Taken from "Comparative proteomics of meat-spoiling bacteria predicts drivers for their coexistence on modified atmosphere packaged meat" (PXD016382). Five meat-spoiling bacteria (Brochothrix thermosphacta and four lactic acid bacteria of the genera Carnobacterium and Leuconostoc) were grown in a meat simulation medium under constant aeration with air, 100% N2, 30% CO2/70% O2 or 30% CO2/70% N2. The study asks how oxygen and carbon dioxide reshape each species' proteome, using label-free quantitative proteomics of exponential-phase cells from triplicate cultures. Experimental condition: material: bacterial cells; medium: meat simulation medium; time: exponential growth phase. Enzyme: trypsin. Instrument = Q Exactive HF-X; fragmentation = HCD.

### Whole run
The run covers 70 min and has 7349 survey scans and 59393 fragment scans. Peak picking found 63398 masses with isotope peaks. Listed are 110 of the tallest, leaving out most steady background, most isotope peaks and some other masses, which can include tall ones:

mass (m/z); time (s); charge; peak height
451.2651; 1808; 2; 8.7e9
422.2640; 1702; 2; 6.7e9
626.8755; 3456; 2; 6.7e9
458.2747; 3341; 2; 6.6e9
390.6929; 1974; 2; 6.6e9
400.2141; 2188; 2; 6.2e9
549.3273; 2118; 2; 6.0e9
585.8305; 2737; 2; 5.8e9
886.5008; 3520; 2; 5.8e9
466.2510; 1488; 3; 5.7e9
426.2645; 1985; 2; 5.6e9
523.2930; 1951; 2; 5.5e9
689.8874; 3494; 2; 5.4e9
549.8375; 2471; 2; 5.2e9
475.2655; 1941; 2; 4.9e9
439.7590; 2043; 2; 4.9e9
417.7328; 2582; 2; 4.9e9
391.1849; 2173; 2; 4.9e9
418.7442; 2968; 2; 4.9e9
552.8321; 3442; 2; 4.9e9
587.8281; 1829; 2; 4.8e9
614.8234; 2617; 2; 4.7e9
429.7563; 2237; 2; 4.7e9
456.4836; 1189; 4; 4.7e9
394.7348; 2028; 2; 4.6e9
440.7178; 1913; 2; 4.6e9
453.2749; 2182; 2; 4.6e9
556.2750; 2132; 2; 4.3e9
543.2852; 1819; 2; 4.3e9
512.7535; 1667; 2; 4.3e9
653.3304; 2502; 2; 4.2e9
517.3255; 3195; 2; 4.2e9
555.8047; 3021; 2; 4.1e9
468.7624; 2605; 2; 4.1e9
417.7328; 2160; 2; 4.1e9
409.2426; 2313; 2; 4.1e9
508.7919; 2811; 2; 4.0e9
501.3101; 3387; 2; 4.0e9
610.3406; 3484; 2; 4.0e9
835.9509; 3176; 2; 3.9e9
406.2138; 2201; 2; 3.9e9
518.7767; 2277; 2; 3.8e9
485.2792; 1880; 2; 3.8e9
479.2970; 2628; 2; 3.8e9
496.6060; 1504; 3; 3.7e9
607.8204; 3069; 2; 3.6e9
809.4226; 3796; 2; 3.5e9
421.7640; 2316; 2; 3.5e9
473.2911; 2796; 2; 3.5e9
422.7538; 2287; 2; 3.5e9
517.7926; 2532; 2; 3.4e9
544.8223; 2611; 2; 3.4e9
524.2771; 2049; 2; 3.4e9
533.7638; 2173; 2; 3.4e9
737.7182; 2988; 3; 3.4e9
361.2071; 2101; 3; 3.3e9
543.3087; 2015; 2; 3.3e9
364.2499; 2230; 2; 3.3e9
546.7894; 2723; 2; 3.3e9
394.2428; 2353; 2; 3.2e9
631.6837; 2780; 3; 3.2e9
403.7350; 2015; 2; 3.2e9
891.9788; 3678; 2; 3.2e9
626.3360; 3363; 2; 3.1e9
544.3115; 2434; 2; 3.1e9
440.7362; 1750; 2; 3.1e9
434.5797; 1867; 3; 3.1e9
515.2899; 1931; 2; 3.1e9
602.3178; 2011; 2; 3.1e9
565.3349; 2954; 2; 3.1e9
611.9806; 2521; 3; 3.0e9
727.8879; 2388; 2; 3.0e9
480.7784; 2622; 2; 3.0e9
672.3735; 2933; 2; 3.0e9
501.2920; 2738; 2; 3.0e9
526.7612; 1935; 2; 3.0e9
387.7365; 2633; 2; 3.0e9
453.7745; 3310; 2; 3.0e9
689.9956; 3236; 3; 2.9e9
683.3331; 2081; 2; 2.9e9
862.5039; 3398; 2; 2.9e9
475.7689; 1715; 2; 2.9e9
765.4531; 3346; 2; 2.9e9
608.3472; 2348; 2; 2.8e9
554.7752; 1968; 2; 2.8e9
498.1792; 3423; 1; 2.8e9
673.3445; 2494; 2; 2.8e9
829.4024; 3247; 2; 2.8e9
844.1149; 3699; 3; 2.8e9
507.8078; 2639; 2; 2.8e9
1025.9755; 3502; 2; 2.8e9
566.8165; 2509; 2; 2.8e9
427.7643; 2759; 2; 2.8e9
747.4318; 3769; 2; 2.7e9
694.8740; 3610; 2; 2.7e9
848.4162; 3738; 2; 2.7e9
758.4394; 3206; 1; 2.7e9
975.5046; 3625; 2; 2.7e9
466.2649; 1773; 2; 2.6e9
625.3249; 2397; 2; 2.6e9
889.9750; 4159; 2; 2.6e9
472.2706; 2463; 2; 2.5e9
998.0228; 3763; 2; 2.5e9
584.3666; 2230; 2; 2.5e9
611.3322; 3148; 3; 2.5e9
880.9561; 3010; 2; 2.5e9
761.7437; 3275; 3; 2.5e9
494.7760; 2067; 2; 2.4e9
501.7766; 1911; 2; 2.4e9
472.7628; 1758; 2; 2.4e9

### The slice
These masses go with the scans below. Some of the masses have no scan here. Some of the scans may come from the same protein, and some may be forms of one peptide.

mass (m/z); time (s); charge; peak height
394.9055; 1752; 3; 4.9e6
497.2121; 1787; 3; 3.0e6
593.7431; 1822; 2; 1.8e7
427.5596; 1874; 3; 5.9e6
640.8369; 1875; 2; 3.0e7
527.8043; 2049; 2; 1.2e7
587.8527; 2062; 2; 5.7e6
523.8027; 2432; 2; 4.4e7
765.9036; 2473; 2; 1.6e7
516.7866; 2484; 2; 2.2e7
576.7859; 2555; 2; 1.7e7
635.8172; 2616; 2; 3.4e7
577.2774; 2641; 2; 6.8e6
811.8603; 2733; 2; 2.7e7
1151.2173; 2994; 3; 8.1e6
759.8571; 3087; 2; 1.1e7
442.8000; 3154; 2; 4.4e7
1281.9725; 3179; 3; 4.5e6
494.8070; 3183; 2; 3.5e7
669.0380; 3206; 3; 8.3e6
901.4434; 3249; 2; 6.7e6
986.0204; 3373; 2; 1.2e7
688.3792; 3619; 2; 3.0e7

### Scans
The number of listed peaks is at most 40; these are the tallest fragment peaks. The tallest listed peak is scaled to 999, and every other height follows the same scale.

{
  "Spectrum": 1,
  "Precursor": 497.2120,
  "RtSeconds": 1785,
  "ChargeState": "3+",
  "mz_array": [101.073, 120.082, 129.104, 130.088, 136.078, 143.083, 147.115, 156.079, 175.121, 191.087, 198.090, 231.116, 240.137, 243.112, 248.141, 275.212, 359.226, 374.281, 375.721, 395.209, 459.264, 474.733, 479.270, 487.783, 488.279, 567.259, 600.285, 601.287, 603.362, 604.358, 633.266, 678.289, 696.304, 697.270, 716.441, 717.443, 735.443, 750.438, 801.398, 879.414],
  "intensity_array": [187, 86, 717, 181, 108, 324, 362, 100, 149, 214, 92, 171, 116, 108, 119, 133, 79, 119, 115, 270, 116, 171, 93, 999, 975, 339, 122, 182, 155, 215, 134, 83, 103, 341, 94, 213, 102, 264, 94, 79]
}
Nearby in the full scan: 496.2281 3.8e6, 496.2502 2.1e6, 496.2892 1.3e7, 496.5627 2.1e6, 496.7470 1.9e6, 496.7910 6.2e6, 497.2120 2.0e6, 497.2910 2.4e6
Peptide call: M(ox)RYDDPEGDYGR - 0.90
From: Cell envelope-associated transcriptional attenuator LytR-CpsA-Psr, subfamily F2 (As in PMID19099556) (C122C_1542, A0A9Q3SVE4)
Fragment annotation: 697.270 -> b5 | 567.259 -> y5 | 395.209 -> y3 | 175.121 -> y1 | 136.078 -> imm. Y | 696.304 -> y6 | 678.289 -> y6-H2O

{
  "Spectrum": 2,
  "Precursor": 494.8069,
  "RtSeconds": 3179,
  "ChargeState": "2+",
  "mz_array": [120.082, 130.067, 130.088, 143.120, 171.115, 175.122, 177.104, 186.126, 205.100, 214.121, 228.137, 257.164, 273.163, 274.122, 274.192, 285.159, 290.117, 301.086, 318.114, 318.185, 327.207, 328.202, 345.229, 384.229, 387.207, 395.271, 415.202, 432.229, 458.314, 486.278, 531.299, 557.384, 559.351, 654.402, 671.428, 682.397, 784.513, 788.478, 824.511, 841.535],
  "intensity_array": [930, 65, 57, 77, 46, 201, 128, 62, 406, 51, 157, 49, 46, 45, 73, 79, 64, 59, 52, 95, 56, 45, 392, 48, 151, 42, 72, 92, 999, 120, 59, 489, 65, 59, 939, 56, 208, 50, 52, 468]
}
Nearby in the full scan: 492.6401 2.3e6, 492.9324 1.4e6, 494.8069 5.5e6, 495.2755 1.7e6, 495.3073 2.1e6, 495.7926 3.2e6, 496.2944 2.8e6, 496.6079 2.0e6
Peptide call: FGLNVIAVR - 0.99
From: Trk system potassium uptake protein TrkA (C122C_1055, A0A9Q3XVC0)
Fragment annotation: 458.314 -> y4 | 671.428 -> y6 | 120.082 -> imm. F | 557.384 -> y5 | 841.535 -> y8 | 205.100 -> b2 | 345.229 -> y3 | 784.513 -> y7 | 175.122 -> y1 | 228.137 -> LN internal | 177.104 -> a2 | 318.185 -> b3 | 432.229 -> b4 | 285.159 -> GLN internal | 143.120 -> GL-CO internal | 274.192 -> y2 | 415.202 -> b4-NH3 | 186.126 -> NV-CO internal | 654.402 -> y6-NH3 | 531.299 -> b5 | 327.207 -> LNV internal | 824.511 -> y8-NH3 | 214.121 -> NV internal | 257.164 -> y2-NH3 | 384.229 -> GLNV internal | 171.115 -> GL internal | 328.202 -> y3-NH3

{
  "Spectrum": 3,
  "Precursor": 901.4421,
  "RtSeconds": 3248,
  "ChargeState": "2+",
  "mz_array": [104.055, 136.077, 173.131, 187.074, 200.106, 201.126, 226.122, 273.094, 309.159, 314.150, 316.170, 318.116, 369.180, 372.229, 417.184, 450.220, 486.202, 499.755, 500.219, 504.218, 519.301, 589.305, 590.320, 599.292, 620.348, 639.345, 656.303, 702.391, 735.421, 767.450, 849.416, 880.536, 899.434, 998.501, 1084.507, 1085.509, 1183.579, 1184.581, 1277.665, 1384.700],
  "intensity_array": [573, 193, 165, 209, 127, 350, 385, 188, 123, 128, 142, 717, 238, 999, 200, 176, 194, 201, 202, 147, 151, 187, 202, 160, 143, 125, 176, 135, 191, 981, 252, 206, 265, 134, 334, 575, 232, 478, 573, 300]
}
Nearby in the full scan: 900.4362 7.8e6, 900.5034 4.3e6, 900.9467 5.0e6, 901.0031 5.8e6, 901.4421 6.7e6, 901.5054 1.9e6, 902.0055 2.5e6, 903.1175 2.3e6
Peptide call: DAMVSIVGYEDTFPQK isolated at M+2 - 0.99
From: Cell envelope-associated transcriptional attenuator LytR-CpsA-Psr, subfamily F2 (As in PMID19099556) (C122C_1542, A0A9Q3SVE4)
Fragment annotation: 372.229 -> y3 | 318.116 -> b3 | 1085.509 -> y9 M+1 | 104.055 -> imm. M | 1184.581 -> y10 M+1 | 1084.507 -> y9 | 1183.579 -> y10 | 187.074 -> b2 | 417.184 -> b4 | 486.202 -> b5-H2O | 136.077 -> imm. Y | 599.292 -> b6-H2O | 519.301 -> y4 | 504.218 -> b5 | 620.348 -> y5

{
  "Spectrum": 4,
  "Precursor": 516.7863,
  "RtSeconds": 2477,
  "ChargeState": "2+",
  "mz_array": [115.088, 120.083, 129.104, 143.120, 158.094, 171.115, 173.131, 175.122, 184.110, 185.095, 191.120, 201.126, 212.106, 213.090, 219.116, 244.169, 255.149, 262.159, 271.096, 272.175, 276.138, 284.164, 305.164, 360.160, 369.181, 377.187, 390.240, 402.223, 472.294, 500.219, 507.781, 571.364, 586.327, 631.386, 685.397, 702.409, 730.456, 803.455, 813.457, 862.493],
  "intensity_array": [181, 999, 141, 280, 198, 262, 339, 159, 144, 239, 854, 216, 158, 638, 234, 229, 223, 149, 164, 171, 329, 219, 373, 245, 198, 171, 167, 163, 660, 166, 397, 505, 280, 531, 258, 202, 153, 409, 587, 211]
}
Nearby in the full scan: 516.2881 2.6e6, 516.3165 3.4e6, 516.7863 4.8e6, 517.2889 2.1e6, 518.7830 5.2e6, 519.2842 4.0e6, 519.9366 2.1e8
Peptide call: QTTMVSLPR - 0.99
From: Cell envelope-associated transcriptional attenuator LytR-CpsA-Psr, subfamily F2 (As in PMID19099556) (C122C_1542, A0A9Q3SVE4)
Fragment annotation: 472.294 -> y4 | 213.090 -> b2-NH3 | 571.364 -> y5 | 803.455 -> y7 | 507.781 -> parent-H2O++ | 255.149 -> y2-NH3 | 702.409 -> y6 | 158.094 -> y1-NH3 | 272.175 -> y2 | 175.122 -> y1 | 212.106 -> b2-H2O

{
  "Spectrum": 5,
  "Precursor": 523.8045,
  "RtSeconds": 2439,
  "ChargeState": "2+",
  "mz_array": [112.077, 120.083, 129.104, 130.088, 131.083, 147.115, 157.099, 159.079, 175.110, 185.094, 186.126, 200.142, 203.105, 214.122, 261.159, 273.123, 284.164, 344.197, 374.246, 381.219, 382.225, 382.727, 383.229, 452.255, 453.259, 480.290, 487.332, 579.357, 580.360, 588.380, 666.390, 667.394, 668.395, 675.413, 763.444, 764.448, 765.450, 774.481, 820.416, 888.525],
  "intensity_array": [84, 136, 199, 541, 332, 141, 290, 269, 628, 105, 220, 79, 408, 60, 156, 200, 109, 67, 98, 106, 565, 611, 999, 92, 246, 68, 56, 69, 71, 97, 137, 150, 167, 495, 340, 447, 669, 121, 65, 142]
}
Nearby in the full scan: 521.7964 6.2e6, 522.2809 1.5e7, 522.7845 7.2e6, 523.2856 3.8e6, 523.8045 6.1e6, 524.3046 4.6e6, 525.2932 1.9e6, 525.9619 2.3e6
Peptide call: SANVSTLLNK - 0.99
From: Cell envelope-associated transcriptional attenuator LytR-CpsA-Psr, subfamily F2 (As in PMID19099556) (C122C_1542, A0A9Q3SVE4)
Fragment annotation: 130.088 -> y1-NH3 | 675.413 -> y6 | 131.083 -> a2 | 159.079 -> b2 | 273.123 -> b3 | 129.104 -> y1-H2O | 261.159 -> y2 | 888.525 -> y8 | 147.115 -> y1 | 774.481 -> y7 | 374.246 -> y3 | 588.380 -> y5 | 480.290 -> y9++ | 487.332 -> y4

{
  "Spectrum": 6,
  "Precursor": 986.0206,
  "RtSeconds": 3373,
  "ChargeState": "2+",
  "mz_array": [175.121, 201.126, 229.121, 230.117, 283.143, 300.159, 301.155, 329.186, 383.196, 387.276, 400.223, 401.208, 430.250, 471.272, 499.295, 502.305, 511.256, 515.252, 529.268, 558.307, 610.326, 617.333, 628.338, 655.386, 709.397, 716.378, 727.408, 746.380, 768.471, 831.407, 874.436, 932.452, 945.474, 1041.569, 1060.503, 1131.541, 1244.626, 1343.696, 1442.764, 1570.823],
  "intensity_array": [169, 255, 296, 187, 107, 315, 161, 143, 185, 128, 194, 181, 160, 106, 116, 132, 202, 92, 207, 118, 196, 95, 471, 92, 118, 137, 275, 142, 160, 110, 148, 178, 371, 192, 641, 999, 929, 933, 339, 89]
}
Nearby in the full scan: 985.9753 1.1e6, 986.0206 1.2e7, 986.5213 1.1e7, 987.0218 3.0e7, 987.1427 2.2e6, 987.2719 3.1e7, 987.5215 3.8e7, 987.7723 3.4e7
Peptide call: DIATQVVIADAQEDDVLR - 0.99
From: Trk system potassium uptake protein TrkA (C122C_1055, A0A9Q3XVC0)
Fragment annotation: 1131.541 -> y10 | 1343.696 -> y12 | 1244.626 -> y11 | 1060.503 -> y9 | 628.338 -> b6 | 945.474 -> y8 | 1442.764 -> y13 | 300.159 -> b3 | 229.121 -> b2 | 727.408 -> b7 | 201.126 -> a2 | 529.268 -> b5 | 511.256 -> b5-H2O | 610.326 -> b6-H2O | 400.223 -> ATQV internal | 230.117 -> TQ internal | 383.196 -> b4-H2O | 401.208 -> b4 | 175.121 -> y1 | 301.155 -> ATQ internal | 874.436 -> y7 | 329.186 -> TQV internal | 746.380 -> y6 | 502.305 -> y4 | 387.276 -> y3 | 709.397 -> b7-H2O | 283.143 -> ATQ-H2O internal | 617.333 -> y5 | 1570.823 -> y14

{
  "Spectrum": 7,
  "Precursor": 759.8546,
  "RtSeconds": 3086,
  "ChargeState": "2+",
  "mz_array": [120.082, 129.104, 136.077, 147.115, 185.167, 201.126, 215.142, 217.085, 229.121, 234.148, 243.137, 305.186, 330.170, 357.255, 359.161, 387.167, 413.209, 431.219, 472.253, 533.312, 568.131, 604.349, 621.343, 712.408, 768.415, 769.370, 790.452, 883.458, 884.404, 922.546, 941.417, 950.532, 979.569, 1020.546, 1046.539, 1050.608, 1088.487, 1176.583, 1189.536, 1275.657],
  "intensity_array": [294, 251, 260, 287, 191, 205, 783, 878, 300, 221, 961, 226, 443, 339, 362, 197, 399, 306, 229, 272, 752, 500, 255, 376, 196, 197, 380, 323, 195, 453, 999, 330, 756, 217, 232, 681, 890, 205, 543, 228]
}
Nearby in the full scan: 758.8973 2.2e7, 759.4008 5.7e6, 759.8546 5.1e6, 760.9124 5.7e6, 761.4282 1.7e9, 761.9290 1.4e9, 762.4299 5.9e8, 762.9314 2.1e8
Peptide call: TDLTFGDMTTMASK - 0.99
From: Cell envelope-associated transcriptional attenuator LytR-CpsA-Psr, subfamily F2 (As in PMID19099556) (C122C_1542, A0A9Q3SVE4)
Fragment annotation: 941.417 -> y9 | 1088.487 -> y10 | 217.085 -> b2 | 1189.536 -> y11 | 330.170 -> b3 | 413.209 -> b4-H2O | 431.219 -> b4 | 120.082 -> imm. F | 147.115 -> y1 | 129.104 -> y1-H2O | 305.186 -> y3 | 234.148 -> y2 | 769.370 -> y7 | 884.404 -> y8
Apparently also in the isolation window: HQEILFDESSATESVASAVTR, 3+, precursor 759.72. Ions: 533.312 -> y5 | 604.349 -> y6 | 621.343 -> b5 | 768.415 -> b6 | 790.452 -> y8 | 1020.546 -> y10

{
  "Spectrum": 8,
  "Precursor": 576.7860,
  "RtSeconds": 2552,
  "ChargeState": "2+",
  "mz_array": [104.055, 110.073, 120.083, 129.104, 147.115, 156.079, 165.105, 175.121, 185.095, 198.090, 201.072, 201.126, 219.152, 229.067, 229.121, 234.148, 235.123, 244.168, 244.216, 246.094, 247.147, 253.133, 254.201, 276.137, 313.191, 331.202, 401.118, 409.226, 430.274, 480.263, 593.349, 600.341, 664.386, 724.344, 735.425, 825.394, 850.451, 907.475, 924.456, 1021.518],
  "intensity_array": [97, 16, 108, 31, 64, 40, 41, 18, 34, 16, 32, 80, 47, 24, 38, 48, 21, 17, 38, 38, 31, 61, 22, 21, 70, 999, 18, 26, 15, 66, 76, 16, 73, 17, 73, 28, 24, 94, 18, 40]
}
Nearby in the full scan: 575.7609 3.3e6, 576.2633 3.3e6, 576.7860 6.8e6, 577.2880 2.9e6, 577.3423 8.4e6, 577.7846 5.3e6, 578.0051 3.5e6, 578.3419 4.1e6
Peptide call: MNGDAALAFSR - 0.99
From: Cell envelope-associated transcriptional attenuator LytR-CpsA-Psr, subfamily F2 (As in PMID19099556) (C122C_1542, A0A9Q3SVE4)
Fragment annotation: 120.083 -> imm. F | 104.055 -> imm. M | 907.475 -> y9 | 593.349 -> y5 | 735.425 -> y7 | 664.386 -> y6 | 480.263 -> y4 | 1021.518 -> y10 | 246.094 -> b2 | 409.226 -> y3 | 229.067 -> b2-NH3 | 850.451 -> y8 | 175.121 -> y1 | 401.118 -> b4-NH3

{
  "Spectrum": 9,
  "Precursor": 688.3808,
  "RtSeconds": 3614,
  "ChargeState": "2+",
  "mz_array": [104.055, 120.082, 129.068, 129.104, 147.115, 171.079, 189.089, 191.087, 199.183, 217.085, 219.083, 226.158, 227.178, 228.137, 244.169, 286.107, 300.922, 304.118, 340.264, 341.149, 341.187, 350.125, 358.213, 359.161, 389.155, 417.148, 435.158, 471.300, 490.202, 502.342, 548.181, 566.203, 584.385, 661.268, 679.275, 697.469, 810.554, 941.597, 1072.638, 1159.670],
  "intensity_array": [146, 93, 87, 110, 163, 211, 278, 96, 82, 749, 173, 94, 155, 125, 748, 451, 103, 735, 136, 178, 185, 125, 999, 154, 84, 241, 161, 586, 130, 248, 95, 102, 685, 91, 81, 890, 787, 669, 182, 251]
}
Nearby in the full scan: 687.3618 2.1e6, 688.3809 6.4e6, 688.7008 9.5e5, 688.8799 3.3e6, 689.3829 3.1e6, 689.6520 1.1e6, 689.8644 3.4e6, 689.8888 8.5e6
Peptide call: TDSMMLLLINPK - 0.99
From: Cell envelope-associated transcriptional attenuator LytR-CpsA-Psr, subfamily F2 (As in PMID19099556) (C122C_1542, A0A9Q3SVE4)
Fragment annotation: 358.213 -> y3 | 697.469 -> y6 | 810.554 -> y7 | 217.085 -> b2 | 244.169 -> y2 | 304.118 -> b3 | 584.385 -> y5 | 941.597 -> y8 | 471.300 -> y4 | 286.107 -> b3-H2O | 189.089 -> a2 | 1159.670 -> y10 | 417.148 -> b4-H2O | 341.187 -> y3-NH3 | 1072.638 -> y9 | 219.083 -> SM internal | 147.115 -> y1 | 435.158 -> b4 | 227.178 -> LL internal | 104.055 -> imm. M | 340.264 -> LLL internal | 350.125 -> SMM internal | 228.137 -> IN internal | 129.104 -> y1-H2O | 566.203 -> b5 | 191.087 -> SM-CO internal | 226.158 -> y2-H2O | 199.183 -> LL-CO internal

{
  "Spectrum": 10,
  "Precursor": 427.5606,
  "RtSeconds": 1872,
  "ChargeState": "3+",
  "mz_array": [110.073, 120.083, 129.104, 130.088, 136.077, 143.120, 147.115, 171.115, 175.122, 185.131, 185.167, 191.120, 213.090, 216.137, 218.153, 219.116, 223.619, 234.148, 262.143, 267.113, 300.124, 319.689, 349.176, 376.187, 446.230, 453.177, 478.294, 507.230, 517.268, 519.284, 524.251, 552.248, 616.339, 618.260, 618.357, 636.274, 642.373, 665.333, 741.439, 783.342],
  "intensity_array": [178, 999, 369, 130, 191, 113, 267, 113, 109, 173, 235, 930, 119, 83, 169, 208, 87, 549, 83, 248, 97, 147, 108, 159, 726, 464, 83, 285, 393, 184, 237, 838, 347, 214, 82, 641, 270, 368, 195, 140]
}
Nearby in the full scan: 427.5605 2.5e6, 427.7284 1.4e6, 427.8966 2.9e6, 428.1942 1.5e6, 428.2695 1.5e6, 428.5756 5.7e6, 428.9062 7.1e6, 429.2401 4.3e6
Peptide call: HEGEVIVAPDSK - 0.99
From: Trk system potassium uptake protein TrkA (C122C_1055, A0A9Q3XVC0)
Fragment annotation: 552.248 -> b5 | 446.230 -> y4 | 234.148 -> y2 | 453.177 -> b4 | 517.268 -> y5 | 129.104 -> y1-H2O | 665.333 -> b6 | 616.339 -> y6 | 147.115 -> y1 | 267.113 -> b2 | 524.251 -> a5 | 110.073 -> imm. H | 130.088 -> y1-NH3 | 213.090 -> PD internal | 143.120 -> VA-CO internal | 171.115 -> VA internal | 349.176 -> y3 | 300.124 -> PDS internal | 223.619 -> y4++ | 216.137 -> y2-H2O
Apparently also in the isolation window: AFEMNDK, 2+, precursor 427.70. Ions: 219.116 -> b2 | 262.143 -> y2 | 376.187 -> y3 | 507.230 -> y4 | 636.274 -> y5 | 783.342 -> y6

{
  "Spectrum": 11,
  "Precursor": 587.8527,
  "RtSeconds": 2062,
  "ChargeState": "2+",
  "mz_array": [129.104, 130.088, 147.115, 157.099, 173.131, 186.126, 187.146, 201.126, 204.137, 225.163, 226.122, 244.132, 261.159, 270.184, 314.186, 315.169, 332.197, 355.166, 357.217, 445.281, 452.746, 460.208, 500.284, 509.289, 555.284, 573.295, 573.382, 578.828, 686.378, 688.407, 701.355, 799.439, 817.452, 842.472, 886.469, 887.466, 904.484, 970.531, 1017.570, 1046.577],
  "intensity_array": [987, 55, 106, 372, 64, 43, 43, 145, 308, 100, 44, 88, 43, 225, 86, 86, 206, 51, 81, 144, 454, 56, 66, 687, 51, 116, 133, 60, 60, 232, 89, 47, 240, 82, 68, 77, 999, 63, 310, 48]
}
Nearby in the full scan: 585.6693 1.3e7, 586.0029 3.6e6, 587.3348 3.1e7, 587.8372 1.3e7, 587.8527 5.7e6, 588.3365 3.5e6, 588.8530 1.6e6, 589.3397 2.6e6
Peptide call: KSANVSTLLNK - 0.90
From: Cell envelope-associated transcriptional attenuator LytR-CpsA-Psr, subfamily F2 (As in PMID19099556) (C122C_1542, A0A9Q3SVE4)
Fragment annotation: 129.104 -> y1-H2O | 147.115 -> y1 | 244.132 -> y2-NH3 | 357.217 -> y3-NH3 | 500.284 -> b5 | 578.828 -> parent-H2O++ | 130.088 -> y1-NH3 | 1046.577 -> y10 | 261.159 -> y2

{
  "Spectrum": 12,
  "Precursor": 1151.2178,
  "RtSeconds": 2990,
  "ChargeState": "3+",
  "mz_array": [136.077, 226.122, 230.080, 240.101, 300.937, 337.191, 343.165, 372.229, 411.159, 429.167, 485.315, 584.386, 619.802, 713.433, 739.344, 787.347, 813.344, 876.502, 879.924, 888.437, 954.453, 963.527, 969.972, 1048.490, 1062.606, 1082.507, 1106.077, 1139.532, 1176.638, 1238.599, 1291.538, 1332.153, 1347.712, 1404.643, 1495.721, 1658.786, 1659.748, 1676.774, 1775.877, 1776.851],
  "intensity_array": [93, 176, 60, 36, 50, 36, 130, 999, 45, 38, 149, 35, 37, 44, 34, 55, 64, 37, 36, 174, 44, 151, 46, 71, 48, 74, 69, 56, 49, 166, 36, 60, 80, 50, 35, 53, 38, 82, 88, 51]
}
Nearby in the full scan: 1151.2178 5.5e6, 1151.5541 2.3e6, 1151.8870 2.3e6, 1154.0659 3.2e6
Peptide call: NDIITEHMQGVSTSYPDSEGNNVSYEVIPQK - 0.99
From: Cell envelope-associated transcriptional attenuator LytR-CpsA-Psr, subfamily F2 (As in PMID19099556) (C122C_1542, A0A9Q3SVE4)
Fragment annotation: 372.229 -> y3 | 226.122 -> PQ internal | 888.437 -> y16++ | 1238.599 -> b11 | 963.527 -> y8 | 485.315 -> y4 | 343.165 -> b3 | 136.077 -> imm. Y | 1775.877 -> y16 | 1676.774 -> b15 | 1347.712 -> y12 | 1082.507 -> b9 | 230.080 -> b2 | 1139.532 -> b10 | 1176.638 -> y10 | 1062.606 -> y9 | 969.972 -> y17++ | 954.453 -> b8 | 713.433 -> y6 | 1659.748 -> b15-NH3 | 429.167 -> PDSE internal | 619.802 -> b11++ | 876.502 -> y7 | 879.924 -> y16-NH3++ | 584.386 -> y5

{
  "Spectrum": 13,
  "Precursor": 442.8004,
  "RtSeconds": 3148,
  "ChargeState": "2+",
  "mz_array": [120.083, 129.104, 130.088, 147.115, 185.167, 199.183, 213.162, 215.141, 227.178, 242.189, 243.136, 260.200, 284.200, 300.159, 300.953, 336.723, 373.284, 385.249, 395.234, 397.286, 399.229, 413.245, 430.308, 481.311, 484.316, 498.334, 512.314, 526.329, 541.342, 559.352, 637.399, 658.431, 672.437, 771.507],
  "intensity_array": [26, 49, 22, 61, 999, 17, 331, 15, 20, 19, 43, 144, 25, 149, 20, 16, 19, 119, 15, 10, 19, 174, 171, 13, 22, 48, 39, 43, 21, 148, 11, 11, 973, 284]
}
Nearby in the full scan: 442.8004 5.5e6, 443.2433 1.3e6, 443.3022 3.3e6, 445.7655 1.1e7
Peptide call: IVLEGLIK - 0.99
From: Cell envelope-associated transcriptional attenuator LytR-CpsA-Psr, subfamily F2 (As in PMID19099556) (C122C_1542, A0A9Q3SVE4)
Fragment annotation: 185.167 -> a2 | 672.437 -> y6 | 213.162 -> b2 | 771.507 -> y7 | 413.245 -> LEGL internal | 430.308 -> y4 | 300.159 -> LEG internal | 559.352 -> y5 | 260.200 -> y2 | 147.115 -> y1 | 129.104 -> y1-H2O | 243.136 -> LE internal | 512.314 -> b5 | 284.200 -> GLI internal | 130.088 -> y1-NH3 | 484.316 -> a5 | 541.342 -> y5-H2O | 227.178 -> LI internal | 242.189 -> y2-H2O | 399.229 -> VLEG internal | 373.284 -> y3 | 199.183 -> LI-CO internal | 336.723 -> y6++ | 215.141 -> LE-CO internal

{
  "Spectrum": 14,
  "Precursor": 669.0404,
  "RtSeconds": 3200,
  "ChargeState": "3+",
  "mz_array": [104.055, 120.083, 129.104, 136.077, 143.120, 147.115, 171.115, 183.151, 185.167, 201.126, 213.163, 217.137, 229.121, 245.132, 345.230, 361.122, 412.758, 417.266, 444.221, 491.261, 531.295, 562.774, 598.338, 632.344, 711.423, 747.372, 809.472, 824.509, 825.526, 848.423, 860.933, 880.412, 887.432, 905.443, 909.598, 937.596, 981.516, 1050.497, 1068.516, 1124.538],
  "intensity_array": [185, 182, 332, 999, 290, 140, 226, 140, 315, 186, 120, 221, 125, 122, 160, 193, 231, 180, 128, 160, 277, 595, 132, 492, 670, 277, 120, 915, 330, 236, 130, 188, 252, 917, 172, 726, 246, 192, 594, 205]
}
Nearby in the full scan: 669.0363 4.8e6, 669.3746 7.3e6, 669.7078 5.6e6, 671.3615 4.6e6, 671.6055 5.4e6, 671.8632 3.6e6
Peptide call: SGRPISILLYGTDTGELGR - 0.99
From: Cell envelope-associated transcriptional attenuator LytR-CpsA-Psr, subfamily F2 (As in PMID19099556) (C122C_1542, A0A9Q3SVE4)
Fragment annotation: 136.077 -> imm. Y | 905.443 -> y9 | 824.509 -> b8 | 937.596 -> b9 | 711.423 -> b7 | 1068.516 -> y10 | 632.344 -> y6 | 143.120 -> LG-CO internal | 531.295 -> y5 | 747.372 -> y7 | 887.432 -> y9-H2O | 848.423 -> y8 | 412.758 -> b8++ | 171.115 -> LG internal | 1050.497 -> y10-H2O | 201.126 -> IS internal | 909.598 -> a9 | 345.230 -> y3 | 598.338 -> b6 | 444.221 -> y9-H2O++

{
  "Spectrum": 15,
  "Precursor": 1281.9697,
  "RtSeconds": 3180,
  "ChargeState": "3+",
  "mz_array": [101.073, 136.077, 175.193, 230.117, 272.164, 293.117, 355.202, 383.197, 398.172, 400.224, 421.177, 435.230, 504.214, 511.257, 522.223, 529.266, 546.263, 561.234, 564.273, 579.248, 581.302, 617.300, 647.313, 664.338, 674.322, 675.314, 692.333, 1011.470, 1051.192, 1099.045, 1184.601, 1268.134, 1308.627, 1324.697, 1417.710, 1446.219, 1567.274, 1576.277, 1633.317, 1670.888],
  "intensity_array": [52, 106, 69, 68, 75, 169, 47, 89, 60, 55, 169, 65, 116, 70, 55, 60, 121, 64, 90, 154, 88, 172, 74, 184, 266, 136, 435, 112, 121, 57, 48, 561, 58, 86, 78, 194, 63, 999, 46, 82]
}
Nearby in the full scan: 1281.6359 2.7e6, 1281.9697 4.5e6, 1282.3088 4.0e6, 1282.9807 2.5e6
Peptide call: YEQTGLPYGGEIPAGLSTTATSLRPVGDNSTATSTSDK isolated at M+1 - 0.90
From: Cell envelope-associated transcriptional attenuator LytR-CpsA-Psr, subfamily F2 (As in PMID19099556) (C122C_1542, A0A9Q3SVE4)
Fragment annotation: 1576.277 -> y32++ | 1268.134 -> y26++ | 692.333 -> b6 | 674.322 -> b6-H2O | 1446.219 -> y30++ | 664.338 -> a6 | 617.300 -> PYGGEI internal | 293.117 -> b2 | 421.177 -> b3 | 579.248 -> b5 | 504.214 -> b4-H2O | 1011.470 -> y10 | 136.077 -> imm. Y | 1324.697 -> y27++ | 1417.710 -> y29++ | 272.164 -> TGL internal | 230.117 -> QT internal | 561.234 -> b5-H2O | 1567.274 -> y32-H2O++ | 1308.627 -> b12 | 1099.045 -> y22++ | 522.223 -> b4 | 400.224 -> QTGL internal | 101.073 -> imm. Q

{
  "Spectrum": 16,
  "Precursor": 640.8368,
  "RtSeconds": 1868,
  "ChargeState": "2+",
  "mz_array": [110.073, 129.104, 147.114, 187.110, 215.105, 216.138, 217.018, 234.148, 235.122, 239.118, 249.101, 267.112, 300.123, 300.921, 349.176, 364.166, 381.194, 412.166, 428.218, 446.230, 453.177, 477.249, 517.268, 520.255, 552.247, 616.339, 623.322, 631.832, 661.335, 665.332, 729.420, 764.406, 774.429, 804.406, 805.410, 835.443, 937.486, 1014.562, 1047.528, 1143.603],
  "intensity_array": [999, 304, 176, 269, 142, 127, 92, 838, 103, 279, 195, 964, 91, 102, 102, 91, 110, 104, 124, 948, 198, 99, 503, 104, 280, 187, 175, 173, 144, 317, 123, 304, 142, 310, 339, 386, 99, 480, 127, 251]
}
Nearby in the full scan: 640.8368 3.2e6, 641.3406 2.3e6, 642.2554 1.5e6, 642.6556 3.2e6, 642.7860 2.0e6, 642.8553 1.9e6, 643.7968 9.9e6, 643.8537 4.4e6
The same neutral mass as scan 10, in a different charge state and at about the same time. Shared peaks include scan 10's b5, b6, y1, y2, y3, y4, y5 and y6.
Peptide call: HEGEVIVAPDSK - 0.99
From: Trk system potassium uptake protein TrkA (C122C_1055, A0A9Q3XVC0)
Fragment annotation: 110.073 -> imm. H | 267.112 -> b2 | 446.230 -> y4 | 234.148 -> y2 | 517.268 -> y5 | 1014.562 -> y10 | 835.443 -> b8 | 665.332 -> b6 | 129.104 -> y1-H2O | 764.406 -> b7 | 552.247 -> b5 | 239.118 -> a2 | 1143.603 -> y11 | 453.177 -> b4 | 249.101 -> b2-H2O | 616.339 -> y6 | 147.114 -> y1 | 631.832 -> parent-H2O++ | 216.138 -> y2-H2O | 1047.528 -> b10 | 428.218 -> y4-H2O | 729.420 -> y7 | 349.176 -> y3 | 300.123 -> PDS internal

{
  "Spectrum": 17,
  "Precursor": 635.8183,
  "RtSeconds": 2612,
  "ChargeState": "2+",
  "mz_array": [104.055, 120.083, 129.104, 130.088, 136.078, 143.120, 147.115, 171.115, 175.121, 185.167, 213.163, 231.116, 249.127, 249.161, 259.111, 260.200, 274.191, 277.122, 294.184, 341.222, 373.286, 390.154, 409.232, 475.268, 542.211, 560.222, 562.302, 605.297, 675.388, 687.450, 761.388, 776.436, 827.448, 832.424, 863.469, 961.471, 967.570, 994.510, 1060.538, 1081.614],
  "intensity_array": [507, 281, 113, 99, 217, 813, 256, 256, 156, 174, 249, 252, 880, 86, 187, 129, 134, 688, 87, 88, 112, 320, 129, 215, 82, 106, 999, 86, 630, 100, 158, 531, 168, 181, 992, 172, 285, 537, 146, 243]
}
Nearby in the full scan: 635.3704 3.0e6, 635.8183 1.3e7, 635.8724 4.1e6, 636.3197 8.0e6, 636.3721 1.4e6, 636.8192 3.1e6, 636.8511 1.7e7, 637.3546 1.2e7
Peptide call: EFMSTISSNVR - 0.99
From: Cell envelope-associated transcriptional attenuator LytR-CpsA-Psr, subfamily F2 (As in PMID19099556) (C122C_1542, A0A9Q3SVE4)
Fragment annotation: 562.302 -> y5 | 863.469 -> y8 | 249.127 -> a2 | 277.122 -> b2 | 675.388 -> y6 | 994.510 -> y9 | 776.436 -> y7 | 104.055 -> imm. M | 390.154 -> b3-H2O | 120.083 -> imm. F | 475.268 -> y4 | 259.111 -> b2-H2O | 175.121 -> y1 | 274.191 -> y2

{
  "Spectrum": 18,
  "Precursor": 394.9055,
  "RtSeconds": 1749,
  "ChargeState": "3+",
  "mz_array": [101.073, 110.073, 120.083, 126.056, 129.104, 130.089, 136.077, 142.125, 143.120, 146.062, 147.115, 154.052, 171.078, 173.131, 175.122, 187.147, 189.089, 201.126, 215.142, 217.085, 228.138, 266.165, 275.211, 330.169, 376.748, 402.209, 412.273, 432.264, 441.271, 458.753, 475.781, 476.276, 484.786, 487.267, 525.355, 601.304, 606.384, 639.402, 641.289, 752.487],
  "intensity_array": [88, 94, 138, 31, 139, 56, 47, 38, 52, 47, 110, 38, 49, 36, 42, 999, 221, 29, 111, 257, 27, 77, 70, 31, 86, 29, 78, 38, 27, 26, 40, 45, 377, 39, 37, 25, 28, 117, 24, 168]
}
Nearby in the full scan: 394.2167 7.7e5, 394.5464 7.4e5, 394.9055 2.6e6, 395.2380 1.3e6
Peptide call: TISELNIHKK - 0.99
From: Trk system potassium uptake protein TrkA (C122C_1055, A0A9Q3XVC0)
Fragment annotation: 187.147 -> a2 | 484.786 -> y8++ | 217.085 -> SE internal | 189.089 -> SE-CO internal | 752.487 -> y6 | 129.104 -> y1-H2O | 639.402 -> y5 | 215.142 -> b2 | 147.115 -> y1 | 110.073 -> imm. H | 376.748 -> y6++ | 412.273 -> y3 | 266.165 -> HK internal | 275.211 -> y2 | 130.089 -> y1-NH3 | 476.276 -> y8-NH3++ | 475.781 -> y8-H2O++ | 432.264 -> y7-H2O++ | 525.355 -> y4 | 173.131 -> IS-CO internal | 330.169 -> ISE internal | 201.126 -> IS internal | 228.138 -> LN internal | 441.271 -> y7++

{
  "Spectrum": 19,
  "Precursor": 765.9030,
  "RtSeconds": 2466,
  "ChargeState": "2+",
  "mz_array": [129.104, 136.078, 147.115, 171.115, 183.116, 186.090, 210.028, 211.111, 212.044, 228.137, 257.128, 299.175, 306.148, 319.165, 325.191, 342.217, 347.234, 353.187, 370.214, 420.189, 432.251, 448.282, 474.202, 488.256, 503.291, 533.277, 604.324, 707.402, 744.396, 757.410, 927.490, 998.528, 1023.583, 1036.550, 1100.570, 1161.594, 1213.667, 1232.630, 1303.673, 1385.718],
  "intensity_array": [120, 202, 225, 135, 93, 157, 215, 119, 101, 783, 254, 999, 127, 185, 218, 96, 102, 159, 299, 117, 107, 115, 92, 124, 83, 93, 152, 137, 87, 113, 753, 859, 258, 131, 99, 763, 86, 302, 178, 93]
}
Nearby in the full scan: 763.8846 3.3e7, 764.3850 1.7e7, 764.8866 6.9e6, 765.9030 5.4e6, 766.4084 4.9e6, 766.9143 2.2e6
Peptide call: LNAAYAYGSTATSIK - 0.99
From: Cell envelope-associated transcriptional attenuator LytR-CpsA-Psr, subfamily F2 (As in PMID19099556) (C122C_1542, A0A9Q3SVE4)
Fragment annotation: 299.175 -> b3 | 998.528 -> y10 | 228.137 -> b2 | 1161.594 -> y11 | 927.490 -> y9 | 1232.630 -> y12 | 370.214 -> b4 | 257.128 -> NAA internal | 147.115 -> y1 | 136.078 -> imm. Y | 1303.673 -> y13 | 353.187 -> b4-NH3 | 186.090 -> NA internal | 707.402 -> y7 | 306.148 -> AAY internal | 129.104 -> y1-H2O | 211.111 -> b2-NH3 | 448.282 -> y4 | 347.234 -> y3 | 342.217 -> a4 | 533.277 -> b5

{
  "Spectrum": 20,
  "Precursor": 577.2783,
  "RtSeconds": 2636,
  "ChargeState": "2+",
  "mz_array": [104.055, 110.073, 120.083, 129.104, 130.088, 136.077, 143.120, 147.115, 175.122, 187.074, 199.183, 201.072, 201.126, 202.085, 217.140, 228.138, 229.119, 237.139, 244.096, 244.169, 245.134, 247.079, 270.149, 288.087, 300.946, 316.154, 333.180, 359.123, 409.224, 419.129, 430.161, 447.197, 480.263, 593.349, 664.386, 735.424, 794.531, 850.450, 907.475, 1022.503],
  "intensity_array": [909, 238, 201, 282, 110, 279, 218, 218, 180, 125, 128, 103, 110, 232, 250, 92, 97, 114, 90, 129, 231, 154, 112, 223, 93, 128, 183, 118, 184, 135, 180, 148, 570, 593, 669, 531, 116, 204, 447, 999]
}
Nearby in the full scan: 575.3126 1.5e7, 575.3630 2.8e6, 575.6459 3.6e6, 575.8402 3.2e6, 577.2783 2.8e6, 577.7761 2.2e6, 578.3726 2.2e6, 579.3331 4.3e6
Compared with scan 8, this peptide measures about 0.98 Da heavier. The peaks in common include scan 8's y1, y3, y4, y5, y6, y7, y8 and y9. Shifted by that mass: scan 8's b2 to 247.079, y10 to 1022.503.
Peptide call: MN(deam)GDAALAFSR - 0.99
From: Cell envelope-associated transcriptional attenuator LytR-CpsA-Psr, subfamily F2 (As in PMID19099556) (C122C_1542, A0A9Q3SVE4)
Fragment annotation: 1022.503 -> y10 | 104.055 -> imm. M | 664.386 -> y6 | 593.349 -> y5 | 480.263 -> y4 | 735.424 -> y7 | 907.475 -> y9 | 288.087 -> N(deam)GD internal | 850.450 -> y8 | 120.083 -> imm. F | 409.224 -> y3 | 175.122 -> y1 | 247.079 -> b2 | 419.129 -> b4 | 187.074 -> DA internal | 359.123 -> N(deam)GDA internal | 244.096 -> GDA internal

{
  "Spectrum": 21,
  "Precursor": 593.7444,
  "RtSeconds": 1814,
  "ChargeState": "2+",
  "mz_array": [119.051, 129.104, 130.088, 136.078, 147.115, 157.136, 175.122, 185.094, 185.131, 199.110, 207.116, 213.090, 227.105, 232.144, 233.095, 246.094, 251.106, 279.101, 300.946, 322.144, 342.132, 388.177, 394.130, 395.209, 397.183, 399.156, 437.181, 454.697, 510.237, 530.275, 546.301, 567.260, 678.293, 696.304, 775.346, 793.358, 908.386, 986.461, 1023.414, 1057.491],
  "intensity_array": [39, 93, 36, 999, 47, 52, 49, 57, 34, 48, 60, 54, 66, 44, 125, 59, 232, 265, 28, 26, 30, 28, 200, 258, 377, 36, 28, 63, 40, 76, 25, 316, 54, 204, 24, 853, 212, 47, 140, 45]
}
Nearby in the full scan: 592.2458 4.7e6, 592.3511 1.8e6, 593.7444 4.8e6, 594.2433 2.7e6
Compared with scan 1, the neutral mass is about 303.14 Da lighter. The peaks in common include scan 1's y1, y3, y5 and y6. Moved by the same mass: that scan's b5 to 394.130 (b3 here).
Peptide call: YDDPEGDYGR - 0.99
From: Cell envelope-associated transcriptional attenuator LytR-CpsA-Psr, subfamily F2 (As in PMID19099556) (C122C_1542, A0A9Q3SVE4)
Fragment annotation: 136.078 -> imm. Y | 793.358 -> y7 | 397.183 -> y7++ | 567.260 -> y5 | 279.101 -> b2 | 395.209 -> y3 | 251.106 -> a2 | 908.386 -> y8 | 696.304 -> y6 | 394.130 -> b3 | 1023.414 -> y9 | 227.105 -> PE internal | 454.697 -> y8++ | 185.094 -> DP-CO internal | 213.090 -> DP internal | 678.293 -> y6-H2O | 175.122 -> y1 | 199.110 -> PE-CO internal | 232.144 -> y2 | 510.237 -> y4 | 399.156 -> DPEG internal | 342.132 -> DPE internal | 388.177 -> y7-H2O++ | 775.346 -> y7-H2O

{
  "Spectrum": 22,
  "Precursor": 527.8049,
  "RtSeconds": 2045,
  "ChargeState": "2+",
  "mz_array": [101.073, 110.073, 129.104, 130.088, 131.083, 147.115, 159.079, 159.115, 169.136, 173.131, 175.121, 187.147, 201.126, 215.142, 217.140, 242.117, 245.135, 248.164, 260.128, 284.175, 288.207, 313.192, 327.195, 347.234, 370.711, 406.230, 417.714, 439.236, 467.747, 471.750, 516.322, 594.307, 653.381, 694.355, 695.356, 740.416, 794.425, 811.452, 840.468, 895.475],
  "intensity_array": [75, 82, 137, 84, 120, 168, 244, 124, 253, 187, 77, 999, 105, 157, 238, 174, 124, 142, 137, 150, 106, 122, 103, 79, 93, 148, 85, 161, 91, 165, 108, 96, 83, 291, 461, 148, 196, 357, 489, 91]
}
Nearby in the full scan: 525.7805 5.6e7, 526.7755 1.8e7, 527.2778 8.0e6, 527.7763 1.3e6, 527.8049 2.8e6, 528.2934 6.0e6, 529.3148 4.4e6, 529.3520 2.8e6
Compared with scan 18, the neutral mass is about 128.10 Da lighter. Recurring here: that scan's b2 and y1. Moved by the same mass: that scan's y3 to 284.175 (y2 here).
Peptide call: TISELNIHK - 0.90
From: Trk system potassium uptake protein TrkA (C122C_1055, A0A9Q3XVC0)
Fragment annotation: 187.147 -> a2 | 840.468 -> y7 | 147.115 -> y1 | 215.142 -> b2 | 284.175 -> y2 | 130.088 -> y1-NH3 | 110.073 -> imm. H

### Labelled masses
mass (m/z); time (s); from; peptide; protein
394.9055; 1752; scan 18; TISELNIHKK; Trk system potassium uptake protein TrkA (A0A9Q3XVC0)
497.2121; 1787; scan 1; M(ox)RYDDPEGDYGR; Cell envelope-associated transcriptional attenuator LytR-CpsA-Psr, subfamily F2 (As in PMID19099556) (A0A9Q3SVE4)
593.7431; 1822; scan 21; YDDPEGDYGR; Cell envelope-associated transcriptional attenuator LytR-CpsA-Psr, subfamily F2 (As in PMID19099556) (A0A9Q3SVE4)
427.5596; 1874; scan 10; HEGEVIVAPDSK; Trk system potassium uptake protein TrkA (A0A9Q3XVC0)
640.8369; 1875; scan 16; HEGEVIVAPDSK; Trk system potassium uptake protein TrkA (A0A9Q3XVC0)
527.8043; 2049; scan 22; TISELNIHK; Trk system potassium uptake protein TrkA (A0A9Q3XVC0)
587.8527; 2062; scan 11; KSANVSTLLNK; Cell envelope-associated transcriptional attenuator LytR-CpsA-Psr, subfamily F2 (As in PMID19099556) (A0A9Q3SVE4)
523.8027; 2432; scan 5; SANVSTLLNK; Cell envelope-associated transcriptional attenuator LytR-CpsA-Psr, subfamily F2 (As in PMID19099556) (A0A9Q3SVE4)
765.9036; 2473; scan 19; LNAAYAYGSTATSIK; Cell envelope-associated transcriptional attenuator LytR-CpsA-Psr, subfamily F2 (As in PMID19099556) (A0A9Q3SVE4)
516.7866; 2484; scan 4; QTTMVSLPR; Cell envelope-associated transcriptional attenuator LytR-CpsA-Psr, subfamily F2 (As in PMID19099556) (A0A9Q3SVE4)
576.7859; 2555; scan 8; MNGDAALAFSR; Cell envelope-associated transcriptional attenuator LytR-CpsA-Psr, subfamily F2 (As in PMID19099556) (A0A9Q3SVE4)
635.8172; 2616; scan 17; EFMSTISSNVR; Cell envelope-associated transcriptional attenuator LytR-CpsA-Psr, subfamily F2 (As in PMID19099556) (A0A9Q3SVE4)
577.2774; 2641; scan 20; MN(deam)GDAALAFSR; Cell envelope-associated transcriptional attenuator LytR-CpsA-Psr, subfamily F2 (As in PMID19099556) (A0A9Q3SVE4)
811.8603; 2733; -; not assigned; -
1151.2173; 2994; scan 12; NDIITEHMQGVSTSYPDSEGNNVSYEVIPQK; Cell envelope-associated transcriptional attenuator LytR-CpsA-Psr, subfamily F2 (As in PMID19099556) (A0A9Q3SVE4)
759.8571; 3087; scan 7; TDLTFGDMTTMASK; Cell envelope-associated transcriptional attenuator LytR-CpsA-Psr, subfamily F2 (As in PMID19099556) (A0A9Q3SVE4)
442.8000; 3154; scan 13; IVLEGLIK; Cell envelope-associated transcriptional attenuator LytR-CpsA-Psr, subfamily F2 (As in PMID19099556) (A0A9Q3SVE4)
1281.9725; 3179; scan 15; YEQTGLPYGGEIPAGLSTTATSLRPVGDNSTATSTSDK isolated at M+1; Cell envelope-associated transcriptional attenuator LytR-CpsA-Psr, subfamily F2 (As in PMID19099556) (A0A9Q3SVE4)
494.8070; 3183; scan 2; FGLNVIAVR; Trk system potassium uptake protein TrkA (A0A9Q3XVC0)
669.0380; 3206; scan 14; SGRPISILLYGTDTGELGR; Cell envelope-associated transcriptional attenuator LytR-CpsA-Psr, subfamily F2 (As in PMID19099556) (A0A9Q3SVE4)
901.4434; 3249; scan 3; DAMVSIVGYEDTFPQK isolated at M+2; Cell envelope-associated transcriptional attenuator LytR-CpsA-Psr, subfamily F2 (As in PMID19099556) (A0A9Q3SVE4)
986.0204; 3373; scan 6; DIATQVVIADAQEDDVLR; Trk system potassium uptake protein TrkA (A0A9Q3XVC0)
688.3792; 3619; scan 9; TDSMMLLLINPK; Cell envelope-associated transcriptional attenuator LytR-CpsA-Psr, subfamily F2 (As in PMID19099556) (A0A9Q3SVE4)

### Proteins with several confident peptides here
- Scans 1, 3, 4, 5, 7, 8, 9, 11, 12, 13, 14, 15, 17, 19, 20 and 21: 15 peptides of Cell envelope-associated transcriptional attenuator LytR-CpsA-Psr, subfamily F2 (As in PMID19099556) (C122C_1542, A0A9Q3SVE4). These scans cover residues 70-88, 94-105, 108-147, 227-249, 255-298, 304-334 and 351-388 of its 388 residues.
- Scans 2, 6, 10, 16, 18 and 22: 5 peptides of Trk system potassium uptake protein TrkA (C122C_1055, A0A9Q3XVC0). These scans cover residues 43-60 and 163-193 of its 220 residues.